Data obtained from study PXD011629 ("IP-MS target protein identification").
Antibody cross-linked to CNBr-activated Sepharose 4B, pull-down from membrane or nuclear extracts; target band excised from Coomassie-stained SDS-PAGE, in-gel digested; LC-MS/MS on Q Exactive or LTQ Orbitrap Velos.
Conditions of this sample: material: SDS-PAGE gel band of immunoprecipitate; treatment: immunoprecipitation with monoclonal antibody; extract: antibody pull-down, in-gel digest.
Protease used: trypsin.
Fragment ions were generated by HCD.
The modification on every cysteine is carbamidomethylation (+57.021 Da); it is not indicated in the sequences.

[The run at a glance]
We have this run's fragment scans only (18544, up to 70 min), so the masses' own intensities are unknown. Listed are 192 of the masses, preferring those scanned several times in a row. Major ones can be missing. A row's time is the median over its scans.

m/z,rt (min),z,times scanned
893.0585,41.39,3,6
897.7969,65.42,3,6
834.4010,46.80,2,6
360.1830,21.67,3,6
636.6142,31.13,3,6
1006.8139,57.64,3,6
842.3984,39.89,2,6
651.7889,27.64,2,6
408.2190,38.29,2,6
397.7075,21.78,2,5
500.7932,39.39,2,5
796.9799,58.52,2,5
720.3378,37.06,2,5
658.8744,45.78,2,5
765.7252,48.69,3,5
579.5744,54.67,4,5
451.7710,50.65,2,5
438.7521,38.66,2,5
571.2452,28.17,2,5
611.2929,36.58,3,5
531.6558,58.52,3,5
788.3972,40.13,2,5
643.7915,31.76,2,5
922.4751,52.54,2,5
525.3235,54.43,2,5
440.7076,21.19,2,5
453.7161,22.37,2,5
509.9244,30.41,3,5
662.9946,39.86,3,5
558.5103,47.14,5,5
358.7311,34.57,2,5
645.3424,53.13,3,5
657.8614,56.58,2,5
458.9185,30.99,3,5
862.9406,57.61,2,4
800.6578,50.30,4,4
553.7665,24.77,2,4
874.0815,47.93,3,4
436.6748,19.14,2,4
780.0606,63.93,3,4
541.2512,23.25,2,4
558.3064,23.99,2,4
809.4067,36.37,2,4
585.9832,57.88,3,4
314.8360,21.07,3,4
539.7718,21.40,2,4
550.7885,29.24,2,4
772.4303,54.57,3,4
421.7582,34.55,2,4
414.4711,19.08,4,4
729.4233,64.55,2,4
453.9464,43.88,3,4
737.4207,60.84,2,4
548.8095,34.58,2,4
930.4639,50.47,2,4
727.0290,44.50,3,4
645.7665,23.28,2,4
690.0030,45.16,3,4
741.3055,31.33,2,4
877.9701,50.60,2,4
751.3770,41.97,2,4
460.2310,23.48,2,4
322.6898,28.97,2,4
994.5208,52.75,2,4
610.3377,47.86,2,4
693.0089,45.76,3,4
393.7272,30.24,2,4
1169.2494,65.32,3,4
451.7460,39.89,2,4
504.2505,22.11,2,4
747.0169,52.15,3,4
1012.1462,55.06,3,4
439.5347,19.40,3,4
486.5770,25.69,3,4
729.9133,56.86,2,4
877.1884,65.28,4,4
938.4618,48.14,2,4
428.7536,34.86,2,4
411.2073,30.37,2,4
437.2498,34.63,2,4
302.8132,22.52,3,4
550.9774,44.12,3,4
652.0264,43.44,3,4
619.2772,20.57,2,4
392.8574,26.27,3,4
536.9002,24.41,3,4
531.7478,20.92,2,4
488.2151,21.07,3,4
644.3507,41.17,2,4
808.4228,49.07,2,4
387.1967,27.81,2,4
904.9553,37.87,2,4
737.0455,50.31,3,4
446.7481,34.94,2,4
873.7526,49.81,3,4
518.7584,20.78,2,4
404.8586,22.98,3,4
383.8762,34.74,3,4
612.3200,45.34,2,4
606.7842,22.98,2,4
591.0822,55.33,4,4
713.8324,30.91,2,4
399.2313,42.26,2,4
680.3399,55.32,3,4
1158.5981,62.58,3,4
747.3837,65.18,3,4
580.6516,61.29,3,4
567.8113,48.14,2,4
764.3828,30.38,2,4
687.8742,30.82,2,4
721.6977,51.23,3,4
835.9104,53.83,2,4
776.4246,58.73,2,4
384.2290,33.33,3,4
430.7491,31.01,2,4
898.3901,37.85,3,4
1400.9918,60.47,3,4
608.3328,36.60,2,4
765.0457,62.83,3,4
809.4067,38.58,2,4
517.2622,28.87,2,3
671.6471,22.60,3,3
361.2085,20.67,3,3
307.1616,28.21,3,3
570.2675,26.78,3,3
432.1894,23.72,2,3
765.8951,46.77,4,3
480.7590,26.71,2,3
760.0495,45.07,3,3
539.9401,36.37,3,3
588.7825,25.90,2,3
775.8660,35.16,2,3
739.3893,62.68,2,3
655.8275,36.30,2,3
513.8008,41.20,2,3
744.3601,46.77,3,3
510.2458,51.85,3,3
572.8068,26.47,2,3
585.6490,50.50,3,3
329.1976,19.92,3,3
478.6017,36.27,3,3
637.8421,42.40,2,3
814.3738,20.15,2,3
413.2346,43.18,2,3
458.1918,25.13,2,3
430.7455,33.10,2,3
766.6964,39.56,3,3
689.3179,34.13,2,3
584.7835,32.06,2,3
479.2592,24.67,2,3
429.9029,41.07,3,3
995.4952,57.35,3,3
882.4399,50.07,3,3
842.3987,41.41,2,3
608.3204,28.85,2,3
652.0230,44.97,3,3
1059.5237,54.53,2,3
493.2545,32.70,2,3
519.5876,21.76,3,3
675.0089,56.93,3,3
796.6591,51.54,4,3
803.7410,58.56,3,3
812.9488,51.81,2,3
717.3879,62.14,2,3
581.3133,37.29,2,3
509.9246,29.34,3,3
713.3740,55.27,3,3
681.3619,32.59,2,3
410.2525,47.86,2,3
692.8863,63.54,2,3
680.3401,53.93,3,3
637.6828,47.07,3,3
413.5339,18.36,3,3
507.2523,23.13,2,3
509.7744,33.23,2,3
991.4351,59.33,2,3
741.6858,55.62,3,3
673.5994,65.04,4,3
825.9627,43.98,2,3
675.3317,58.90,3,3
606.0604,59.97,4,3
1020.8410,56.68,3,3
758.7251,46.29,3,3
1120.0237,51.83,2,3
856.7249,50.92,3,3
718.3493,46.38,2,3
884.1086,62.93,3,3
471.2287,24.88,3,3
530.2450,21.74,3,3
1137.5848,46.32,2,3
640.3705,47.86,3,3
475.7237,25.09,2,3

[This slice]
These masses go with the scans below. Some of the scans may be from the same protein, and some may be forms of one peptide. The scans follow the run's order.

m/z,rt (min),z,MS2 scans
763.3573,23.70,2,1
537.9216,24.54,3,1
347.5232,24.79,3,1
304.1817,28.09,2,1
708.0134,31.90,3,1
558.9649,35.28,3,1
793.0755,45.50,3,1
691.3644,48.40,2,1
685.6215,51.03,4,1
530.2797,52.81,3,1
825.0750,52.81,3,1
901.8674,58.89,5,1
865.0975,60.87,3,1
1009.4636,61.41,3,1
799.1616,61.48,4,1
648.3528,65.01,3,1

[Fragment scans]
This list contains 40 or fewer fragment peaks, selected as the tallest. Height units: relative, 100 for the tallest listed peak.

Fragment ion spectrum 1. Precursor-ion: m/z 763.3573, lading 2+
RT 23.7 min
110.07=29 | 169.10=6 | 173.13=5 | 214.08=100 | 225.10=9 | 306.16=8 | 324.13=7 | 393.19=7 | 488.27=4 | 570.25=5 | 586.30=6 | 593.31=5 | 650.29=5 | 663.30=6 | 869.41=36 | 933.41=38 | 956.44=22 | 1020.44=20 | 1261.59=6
Labelled peaks:
* 650.29 = y_6
* 933.41 = y_9 +PAD
* 1020.44 = y_10 +S
* 663.30 = y_13²⁺ +PAH
* 593.31 = b_6
* 586.30 = y_6-CH4SO
* 869.41 = y_9-CH4SO
* 956.44 = y_10-CH4SO
* 570.25 = y_11-H2O²⁺
* 1261.59 = y_13-CH4SO
* 488.27 = b_5-H2O
* 173.13 = a_2
* 306.16 = internal PAH
* 393.19 = internal PAHS
* 110.07 = immonium H
Assignment: VTPAHSPADAEM[Oxidation]GAR
Probability correct: 90%
Protein: Valine--tRNA ligase, mitochondrial (VARS2, Q5ST30, Homo sapiens)

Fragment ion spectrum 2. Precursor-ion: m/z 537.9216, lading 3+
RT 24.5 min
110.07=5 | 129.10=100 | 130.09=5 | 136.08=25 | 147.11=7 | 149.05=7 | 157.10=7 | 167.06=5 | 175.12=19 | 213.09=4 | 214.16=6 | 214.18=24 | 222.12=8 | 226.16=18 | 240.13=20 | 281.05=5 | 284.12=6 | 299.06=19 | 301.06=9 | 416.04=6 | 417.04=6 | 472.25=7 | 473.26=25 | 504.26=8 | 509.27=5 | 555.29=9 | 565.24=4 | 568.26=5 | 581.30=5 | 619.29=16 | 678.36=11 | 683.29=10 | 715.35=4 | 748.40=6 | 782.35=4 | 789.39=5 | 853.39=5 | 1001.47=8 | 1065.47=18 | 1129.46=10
Labelled peaks:
* 175.12 = y_1 +R
* 568.26 = y_4 +M[Oxidation]M[Oxidation]V
* 683.29 = y_5 +D
* 1129.46 = y_9
* 565.24 = y_9²⁺
* 504.26 = y_4-CH4SO
* 619.29 = y_5-CH4SO
* 782.35 = y_6-CH4SO
* 853.39 = y_7-CH4SO
* 1065.47 = y_9-CH4SO
* 240.13 = b_2-H2O
* 748.40 = b_7-H2O
* 284.12 = internal PDA
* 509.27 = internal PKPDA
* 136.08 = immonium Y
Assignment: EKPKPDAYDM[Oxidation]M[Oxidation]VR
Probability correct: 90%
Protein: Nucleolar protein 14 (NOP14, P78316, Homo sapiens)

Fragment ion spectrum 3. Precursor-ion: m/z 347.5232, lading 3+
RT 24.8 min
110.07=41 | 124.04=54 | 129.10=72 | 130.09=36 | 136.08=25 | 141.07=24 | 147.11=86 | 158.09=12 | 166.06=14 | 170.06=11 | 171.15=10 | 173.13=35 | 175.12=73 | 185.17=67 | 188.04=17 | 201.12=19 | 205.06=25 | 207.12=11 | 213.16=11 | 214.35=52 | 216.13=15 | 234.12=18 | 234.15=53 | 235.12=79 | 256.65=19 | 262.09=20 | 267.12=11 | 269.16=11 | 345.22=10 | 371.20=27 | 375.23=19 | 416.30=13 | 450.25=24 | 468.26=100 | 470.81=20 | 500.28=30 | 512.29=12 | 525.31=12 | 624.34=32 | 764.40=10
Labelled peaks:
* 147.11 = y_1 +K
* 234.15 = y_2 +S
* 371.20 = y_3 +H
* 468.26 = y_4 +P
* 624.34 = y_6 +GV
* 213.16 = b_2 +VI
* 129.10 = y_1-H2O
* 130.09 = y_1-NH3
* 216.13 = y_2-H2O
* 450.25 = y_4-H2O
* 764.40 = y_8-CH4SO
* 185.17 = a_2
* 205.06 = internal GM[Oxidation]
* 207.12 = internal PH-CO
* 235.12 = internal PH
* 262.09 = internal GM[Oxidation]G
* 110.07 = immonium H
Assignment: VIGM[Oxidation]GVPHSK
Probability correct: 99%
Protein: Mitochondrial outer membrane protein SLC25A46 (SLC25A46, Q96AG3, Homo sapiens)

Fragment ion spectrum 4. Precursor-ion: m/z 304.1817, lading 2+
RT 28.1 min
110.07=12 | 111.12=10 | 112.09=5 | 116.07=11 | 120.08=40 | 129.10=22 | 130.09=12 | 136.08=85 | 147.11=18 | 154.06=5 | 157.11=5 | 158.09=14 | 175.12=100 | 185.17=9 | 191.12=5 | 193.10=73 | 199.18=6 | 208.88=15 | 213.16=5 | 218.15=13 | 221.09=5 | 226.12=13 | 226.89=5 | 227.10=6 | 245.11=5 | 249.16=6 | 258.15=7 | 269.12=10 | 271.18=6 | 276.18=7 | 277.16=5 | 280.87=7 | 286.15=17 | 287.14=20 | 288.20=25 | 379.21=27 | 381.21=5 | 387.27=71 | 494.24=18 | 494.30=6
Labelled peaks: no assignments
Assignment: unassigned

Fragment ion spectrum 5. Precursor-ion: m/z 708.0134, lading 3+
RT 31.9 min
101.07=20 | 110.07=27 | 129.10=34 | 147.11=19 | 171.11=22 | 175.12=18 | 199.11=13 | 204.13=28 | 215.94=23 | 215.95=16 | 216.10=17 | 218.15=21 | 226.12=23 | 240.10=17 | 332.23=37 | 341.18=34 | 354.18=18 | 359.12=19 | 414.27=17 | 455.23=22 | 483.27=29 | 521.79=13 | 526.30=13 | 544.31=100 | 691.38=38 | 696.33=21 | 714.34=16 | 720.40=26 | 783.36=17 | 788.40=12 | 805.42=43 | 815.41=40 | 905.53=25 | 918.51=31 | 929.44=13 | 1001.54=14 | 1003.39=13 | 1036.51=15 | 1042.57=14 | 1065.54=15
Labelled peaks:
* 147.11 = y_1 +K
* 204.13 = y_2 +G
* 332.23 = y_3 +K
* 544.31 = y_5 +PD
* 691.38 = y_6 +F
* 805.42 = y_7 +N
* 918.51 = y_8 +L
* 1065.54 = y_9 +M[Oxidation]
* 199.11 = b_2 +TP
* 455.23 = b_4 +QQ
* 714.34 = b_7 +TSA
* 929.44 = b_9 +SQ
* 129.10 = y_1-H2O
* 526.30 = y_5-H2O
* 788.40 = y_7-NH3
* 1001.54 = y_9-CH4SO
* 696.33 = b_7-H2O
* 783.36 = b_8-H2O
* 171.11 = a_2
* 216.10 = internal SQ
* 226.12 = internal PQ
* 341.18 = internal PDK
* 354.18 = internal PQQ
* 101.07 = immonium Q
Assignment: TPQQTSASQQM[Oxidation]LNFPDKGK
Probability correct: 99%
Protein: SWI/SNF complex subunit SMARCC2 (SMARCC2, Q8TAQ2, Homo sapiens)

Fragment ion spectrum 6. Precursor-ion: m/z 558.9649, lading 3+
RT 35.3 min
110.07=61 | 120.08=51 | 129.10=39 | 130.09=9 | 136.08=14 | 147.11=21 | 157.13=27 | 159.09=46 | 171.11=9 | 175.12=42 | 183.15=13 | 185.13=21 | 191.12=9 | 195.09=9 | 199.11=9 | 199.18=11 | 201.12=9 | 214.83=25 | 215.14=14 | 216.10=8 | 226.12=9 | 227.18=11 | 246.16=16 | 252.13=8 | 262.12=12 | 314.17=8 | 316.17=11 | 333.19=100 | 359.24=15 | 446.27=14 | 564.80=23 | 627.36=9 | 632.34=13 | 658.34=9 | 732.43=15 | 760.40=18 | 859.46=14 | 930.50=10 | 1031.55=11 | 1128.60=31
Labelled peaks:
* 175.12 = y_1 +R
* 246.16 = y_2 +A
* 632.34 = y_5 +KEE
* 760.40 = y_6 +Q
* 859.46 = y_7 +V
* 930.50 = y_8 +A
* 1031.55 = y_9 +T
* 1128.60 = y_10 +P
* 564.80 = y_10²⁺
* 185.13 = b_2 +IA
* 157.13 = a_2
* 120.08 = immonium F
Assignment: IAFNTPTAVQKEEAR
Probability correct: 99%
Protein: Integral membrane protein 2A (ITM2A, O43736, Homo sapiens)

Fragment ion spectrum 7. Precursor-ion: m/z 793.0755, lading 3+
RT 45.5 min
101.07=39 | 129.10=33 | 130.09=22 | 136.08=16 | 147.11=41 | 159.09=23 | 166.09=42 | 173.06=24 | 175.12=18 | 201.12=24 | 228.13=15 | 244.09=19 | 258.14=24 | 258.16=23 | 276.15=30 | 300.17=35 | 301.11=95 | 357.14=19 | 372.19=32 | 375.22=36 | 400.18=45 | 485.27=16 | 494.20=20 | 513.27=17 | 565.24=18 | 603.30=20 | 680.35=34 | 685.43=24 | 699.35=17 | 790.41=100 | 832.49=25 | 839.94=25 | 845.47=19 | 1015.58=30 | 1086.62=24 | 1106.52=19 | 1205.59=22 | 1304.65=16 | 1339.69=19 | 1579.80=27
Labelled peaks:
* 147.11 = y_1 +K
* 276.15 = y_2 +E
* 375.22 = y_3 +V
* 845.47 = y_8
* 1015.58 = y_10 +GI
* 1086.62 = y_11 +A
* 1579.80 = y_16
* 790.41 = y_16²⁺
* 839.94 = y_17²⁺ +V
* 173.06 = b_2 +GD
* 301.11 = b_3 +Q
* 400.18 = b_4 +V
* 513.27 = b_5 +L
* 699.35 = b_6 +W
* 129.10 = y_1-H2O
* 130.09 = y_1-NH3
* 258.14 = y_2-H2O
* 372.19 = a_4
* 485.27 = a_5
* 228.13 = internal QV
* 244.09 = internal DQ
* 300.17 = internal LW
* 357.14 = internal PGSD
* 494.20 = internal PGSDH
* 565.24 = internal PGSDHA
* 101.07 = immonium Q
* 159.09 = immonium W
Assignment: GDQVLWVPGSDHAGIATQAVVEK
Probability correct: 99%
Protein: Valine--tRNA ligase, mitochondrial (VARS2, Q5ST30, Homo sapiens)

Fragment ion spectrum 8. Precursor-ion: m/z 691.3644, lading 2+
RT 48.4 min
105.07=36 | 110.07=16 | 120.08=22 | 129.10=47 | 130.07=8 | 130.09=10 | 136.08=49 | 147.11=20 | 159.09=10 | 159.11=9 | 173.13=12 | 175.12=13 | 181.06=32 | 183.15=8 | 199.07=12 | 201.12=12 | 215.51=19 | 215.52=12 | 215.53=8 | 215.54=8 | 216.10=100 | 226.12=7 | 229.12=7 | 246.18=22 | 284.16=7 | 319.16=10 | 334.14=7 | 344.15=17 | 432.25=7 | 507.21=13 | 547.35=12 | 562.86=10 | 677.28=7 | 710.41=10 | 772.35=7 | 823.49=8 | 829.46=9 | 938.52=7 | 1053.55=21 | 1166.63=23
Labelled peaks:
* 246.18 = y_2 +KV
* 547.35 = y_5 +STI
* 710.41 = y_6 +Y
* 823.49 = y_7 +L
* 938.52 = y_8 +D
* 1053.55 = y_9 +D
* 1166.63 = y_10 +I
* 216.10 = b_2 +SQ
* 199.07 = b_2-NH3
* 344.15 = internal IDD
* 507.21 = internal DDLY
* 136.08 = immonium Y
Assignment: SQIDDLYSTIKV
Probability correct: 99%
Protein: Long-chain-fatty-acid--CoA ligase 1 (ACSL1, P33121, Homo sapiens)

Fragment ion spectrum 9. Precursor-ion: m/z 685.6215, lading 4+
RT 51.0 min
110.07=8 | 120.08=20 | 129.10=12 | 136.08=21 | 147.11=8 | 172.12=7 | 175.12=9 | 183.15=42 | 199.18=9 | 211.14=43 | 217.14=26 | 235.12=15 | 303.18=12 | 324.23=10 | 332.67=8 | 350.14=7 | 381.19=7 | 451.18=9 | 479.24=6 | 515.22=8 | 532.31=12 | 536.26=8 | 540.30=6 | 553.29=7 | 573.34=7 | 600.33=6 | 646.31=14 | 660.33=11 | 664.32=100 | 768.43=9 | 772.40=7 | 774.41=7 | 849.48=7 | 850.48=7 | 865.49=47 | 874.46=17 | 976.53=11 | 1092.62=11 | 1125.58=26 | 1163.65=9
Labelled peaks:
* 147.11 = y_1 +K
* 532.31 = y_6
* 768.43 = y_8 +HV
* 865.49 = y_9 +P
* 1092.62 = y_11 +VQ
* 1163.65 = y_12 +A
* 235.12 = b_2 +HP
* 479.24 = b_4 +LM
* 536.26 = b_5 +G
* 664.32 = b_6 +Q
* 332.67 = b_6²⁺
* 381.19 = b_7²⁺ +P
* 874.46 = b_8 +L
* 129.10 = y_1-H2O
* 976.53 = y_10-NH3
* 646.31 = b_6-H2O
* 183.15 = internal PL-CO
* 211.14 = internal PL
* 324.23 = internal LPL
* 350.14 = internal DYA
* 451.18 = internal TDYA
* 540.30 = internal PLITD
* 110.07 = immonium H
* 136.08 = immonium Y
Assignment: HPLMGQPLPLITDYAVQPHVGTGAVK
Probability correct: 90%
Protein: Valine--tRNA ligase, mitochondrial (VARS2, Q5ST30, Homo sapiens)

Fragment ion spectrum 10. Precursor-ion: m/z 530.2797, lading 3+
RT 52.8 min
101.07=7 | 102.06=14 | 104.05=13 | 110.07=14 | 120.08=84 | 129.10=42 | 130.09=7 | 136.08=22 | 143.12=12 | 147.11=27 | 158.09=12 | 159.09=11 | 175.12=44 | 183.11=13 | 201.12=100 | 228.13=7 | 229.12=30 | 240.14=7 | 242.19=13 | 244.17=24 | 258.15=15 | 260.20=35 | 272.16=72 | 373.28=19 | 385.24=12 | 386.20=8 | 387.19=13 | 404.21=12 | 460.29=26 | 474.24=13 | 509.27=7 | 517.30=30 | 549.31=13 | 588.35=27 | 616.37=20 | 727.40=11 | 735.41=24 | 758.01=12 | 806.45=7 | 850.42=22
Labelled peaks:
* 147.11 = y_1 +K
* 404.21 = y_3 +QE
* 517.30 = y_4 +L
* 616.37 = y_5 +V
* 229.12 = b_2 +DI
* 129.10 = y_1-H2O
* 130.09 = y_1-NH3
* 258.15 = y_2-H2O
* 386.20 = y_3-H2O
* 387.19 = y_3-NH3
* 727.40 = y_6-NH3
* 201.12 = a_2
* 101.07 = immonium Q
* 102.06 = immonium E
* 104.05 = immonium M
Assignment: DIISGVEMQVLQEK
Probability correct: 90%
Protein: Valine--tRNA ligase, mitochondrial (VARS2, Q5ST30, Homo sapiens)

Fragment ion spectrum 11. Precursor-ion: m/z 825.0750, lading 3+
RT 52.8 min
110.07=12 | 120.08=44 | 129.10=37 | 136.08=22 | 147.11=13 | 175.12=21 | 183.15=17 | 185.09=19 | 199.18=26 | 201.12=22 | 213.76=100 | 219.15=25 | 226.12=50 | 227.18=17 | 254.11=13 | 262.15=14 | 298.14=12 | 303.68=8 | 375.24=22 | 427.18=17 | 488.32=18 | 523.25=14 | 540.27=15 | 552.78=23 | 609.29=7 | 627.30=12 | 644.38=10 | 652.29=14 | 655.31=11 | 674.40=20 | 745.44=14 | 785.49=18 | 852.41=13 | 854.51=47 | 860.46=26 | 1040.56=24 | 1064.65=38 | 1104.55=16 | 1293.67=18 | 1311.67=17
Labelled peaks:
* 175.12 = y_1 +R
* 262.15 = y_2 +S
* 375.24 = y_3 +L
* 488.32 = y_4 +I
* 674.40 = y_5 +W
* 745.44 = y_6 +A
* 860.46 = y_7 +D
* 1104.55 = y_9 +PM[Oxidation]
* 552.78 = y_9²⁺
* 1040.56 = y_9-CH4SO
* 1311.67 = y_12-CH4SO
* 219.15 = a_2
* 298.14 = internal PAE
* 427.18 = internal PAEE
* 523.25 = internal PQPAE
* 540.27 = internal PAEEL
* 627.30 = internal PAEELS
* 652.29 = internal PQPAEE
* 120.08 = immonium F
Assignment: FVPQPAEELSPSSPM[Oxidation]DAWILSR
Probability correct: 90%
Protein: Valine--tRNA ligase, mitochondrial (VARS2, Q5ST30, Homo sapiens)

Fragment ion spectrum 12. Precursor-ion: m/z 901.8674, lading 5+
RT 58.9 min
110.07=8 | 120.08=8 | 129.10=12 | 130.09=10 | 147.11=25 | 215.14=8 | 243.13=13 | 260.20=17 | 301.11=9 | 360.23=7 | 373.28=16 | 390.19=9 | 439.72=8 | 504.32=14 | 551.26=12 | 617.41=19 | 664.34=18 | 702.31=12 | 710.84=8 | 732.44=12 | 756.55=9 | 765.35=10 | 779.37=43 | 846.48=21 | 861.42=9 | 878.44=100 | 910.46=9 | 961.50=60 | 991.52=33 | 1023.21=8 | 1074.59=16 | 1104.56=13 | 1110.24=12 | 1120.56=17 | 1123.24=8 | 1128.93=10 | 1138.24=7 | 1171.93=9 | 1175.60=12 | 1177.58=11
Labelled peaks: no assignments
Assignment: unknown

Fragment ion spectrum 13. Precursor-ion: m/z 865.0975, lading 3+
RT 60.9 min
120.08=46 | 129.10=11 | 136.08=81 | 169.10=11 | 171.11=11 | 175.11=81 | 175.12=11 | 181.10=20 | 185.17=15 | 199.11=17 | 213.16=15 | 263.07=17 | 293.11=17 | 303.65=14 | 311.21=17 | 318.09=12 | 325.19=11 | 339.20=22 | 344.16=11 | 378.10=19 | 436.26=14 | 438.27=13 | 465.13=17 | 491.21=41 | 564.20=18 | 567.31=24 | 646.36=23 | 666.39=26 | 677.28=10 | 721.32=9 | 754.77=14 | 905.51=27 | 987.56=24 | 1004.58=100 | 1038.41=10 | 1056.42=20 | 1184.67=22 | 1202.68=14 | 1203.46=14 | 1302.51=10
Labelled peaks:
* 175.11 = y_2 +VG
* 171.11 = b_2 +LG
* 339.20 = b_4 +PA
* 436.26 = b_5 +P
* 905.51 = b_9
* 1004.58 = b_10 +V
* 1202.68 = b_12 +PT
* 646.36 = b_7-NH3
* 987.56 = b_10-NH3
* 1184.67 = b_12-H2O
* 311.21 = a_4
* 169.10 = internal PA
* 181.10 = internal PT-H2O
* 185.17 = internal VI-CO
* 199.11 = internal PT
* 213.16 = internal VI
* 263.07 = internal DM[Oxidation]
* 293.11 = internal YE
* 318.09 = internal SDD
* 325.19 = internal PLN
* 378.10 = internal DDM[Oxidation]
* 438.27 = internal PLNL
* 465.13 = internal SDDM[Oxidation]
* 491.21 = internal PTYE
* 567.31 = internal PLNLE
* 666.39 = internal PLNLEV
* 120.08 = immonium F
* 136.08 = immonium Y
Assignment: LGPAPLNLEVPTYEFTSDDM[Oxidation]VIVG
Probability correct: 90%
Protein: Cytochrome b-c1 complex subunit Rieske, mitochondrial (UQCRFS1, P47985, Homo sapiens)

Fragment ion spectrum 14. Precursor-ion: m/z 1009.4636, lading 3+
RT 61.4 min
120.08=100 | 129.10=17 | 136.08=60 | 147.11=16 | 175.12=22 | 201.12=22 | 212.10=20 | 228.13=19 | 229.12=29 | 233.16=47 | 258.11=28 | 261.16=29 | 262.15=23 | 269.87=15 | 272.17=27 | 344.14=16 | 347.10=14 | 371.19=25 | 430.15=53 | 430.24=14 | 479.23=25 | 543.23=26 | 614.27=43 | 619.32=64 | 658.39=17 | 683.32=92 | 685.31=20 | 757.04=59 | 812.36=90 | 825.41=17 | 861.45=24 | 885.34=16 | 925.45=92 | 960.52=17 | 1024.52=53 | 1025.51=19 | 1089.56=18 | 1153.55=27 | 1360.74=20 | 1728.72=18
Labelled peaks: no assignments
Assignment: none found

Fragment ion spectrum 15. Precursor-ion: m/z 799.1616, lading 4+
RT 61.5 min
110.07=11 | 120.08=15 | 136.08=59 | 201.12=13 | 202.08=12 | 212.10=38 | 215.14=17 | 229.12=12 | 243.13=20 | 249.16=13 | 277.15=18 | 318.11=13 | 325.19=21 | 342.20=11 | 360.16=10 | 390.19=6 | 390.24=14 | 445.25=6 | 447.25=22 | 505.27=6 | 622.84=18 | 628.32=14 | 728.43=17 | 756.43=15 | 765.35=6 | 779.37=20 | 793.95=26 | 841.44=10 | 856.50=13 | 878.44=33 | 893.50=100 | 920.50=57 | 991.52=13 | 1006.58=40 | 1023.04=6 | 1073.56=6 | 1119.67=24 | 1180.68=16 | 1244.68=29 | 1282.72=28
Labelled peaks:
* 445.25 = y_4
* 893.50 = y_8
* 447.25 = y_8²⁺
* 1006.58 = y_9 +L
* 1119.67 = y_10 +I
* 1282.72 = y_11 +Y
* 628.32 = b_6
* 841.44 = b_8 +VN
* 318.11 = internal AMD
* 342.20 = internal DLL
* 360.16 = internal MDL
* 390.24 = internal LLY
* 505.27 = internal DLLY
* 110.07 = immonium H
* 136.08 = immonium Y
Assignment: GRGPLM[Oxidation]VNSNYYAMDLLYILPTHIQAAR
Probability correct: 90%
Protein: Carnitine O-palmitoyltransferase 1, liver isoform (CPT1A, P50416, Homo sapiens)

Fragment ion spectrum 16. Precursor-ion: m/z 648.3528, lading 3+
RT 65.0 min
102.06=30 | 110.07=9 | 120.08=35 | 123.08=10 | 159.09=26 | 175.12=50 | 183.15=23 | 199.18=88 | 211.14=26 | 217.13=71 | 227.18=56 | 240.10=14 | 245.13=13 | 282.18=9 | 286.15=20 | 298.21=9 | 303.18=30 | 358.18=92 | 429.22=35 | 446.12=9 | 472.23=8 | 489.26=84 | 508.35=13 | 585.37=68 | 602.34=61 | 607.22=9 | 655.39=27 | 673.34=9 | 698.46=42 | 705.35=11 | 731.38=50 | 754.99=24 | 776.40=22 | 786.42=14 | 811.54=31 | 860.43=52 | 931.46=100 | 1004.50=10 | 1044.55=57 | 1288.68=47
Labelled peaks:
* 175.12 = y_1 +R
* 303.18 = y_2 +Q
* 489.26 = y_3 +W
* 245.13 = y_3²⁺
* 602.34 = y_4 +L
* 731.38 = y_5 +E
* 860.43 = y_6 +E
* 931.46 = y_7 +A
* 1044.55 = y_8 +L
* 1288.68 = y_10 +PF
* 227.18 = b_2 +LL
* 298.21 = b_3 +A
* 508.35 = b_5 +PL
* 655.39 = b_6 +M[Oxidation]
* 286.15 = y_2-NH3
* 472.23 = y_3-NH3
* 199.18 = a_2
* 183.15 = internal PL-CO
* 211.14 = internal PL
* 282.18 = internal LAP
* 358.18 = internal PLM[Oxidation]
* 429.22 = internal ELW
* 102.06 = immonium E
* 120.08 = immonium F
* 159.09 = immonium W
Assignment: LLAPLM[Oxidation]PFLAEELWQR
Probability correct: 99%
Protein: Valine--tRNA ligase, mitochondrial (VARS2, Q5ST30, Homo sapiens)

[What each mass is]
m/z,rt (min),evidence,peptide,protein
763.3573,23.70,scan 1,VTPAHSPADAEM[Oxidation]GAR,VARS2
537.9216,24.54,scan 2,EKPKPDAYDM[Oxidation]M[Oxidation]VR,NOP14
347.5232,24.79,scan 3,VIGM[Oxidation]GVPHSK,SLC25A46
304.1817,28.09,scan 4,unknown,-
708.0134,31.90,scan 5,TPQQTSASQQM[Oxidation]LNFPDKGK,SMARCC2
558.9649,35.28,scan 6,IAFNTPTAVQKEEAR,ITM2A
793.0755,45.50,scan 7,GDQVLWVPGSDHAGIATQAVVEK,VARS2
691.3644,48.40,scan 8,SQIDDLYSTIKV,ACSL1
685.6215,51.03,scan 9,HPLMGQPLPLITDYAVQPHVGTGAVK,VARS2
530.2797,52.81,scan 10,DIISGVEMQVLQEK,VARS2
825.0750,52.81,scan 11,FVPQPAEELSPSSPM[Oxidation]DAWILSR,VARS2
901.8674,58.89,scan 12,unknown,-
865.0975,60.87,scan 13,LGPAPLNLEVPTYEFTSDDM[Oxidation]VIVG,UQCRFS1
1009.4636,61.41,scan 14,unknown,-
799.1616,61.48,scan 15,GRGPLM[Oxidation]VNSNYYAMDLLYILPTHIQAAR,CPT1A
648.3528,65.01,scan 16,LLAPLM[Oxidation]PFLAEELWQR,VARS2

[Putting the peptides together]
- Scans 1, 7, 9, 10, 11 and 16: 6 peptides of Valine--tRNA ligase, mitochondrial (VARS2, Q5ST30, Homo sapiens). These scans cover residues 174-196, 367-407, 671-684, 764-785 and 852-867 of its 1063 residues.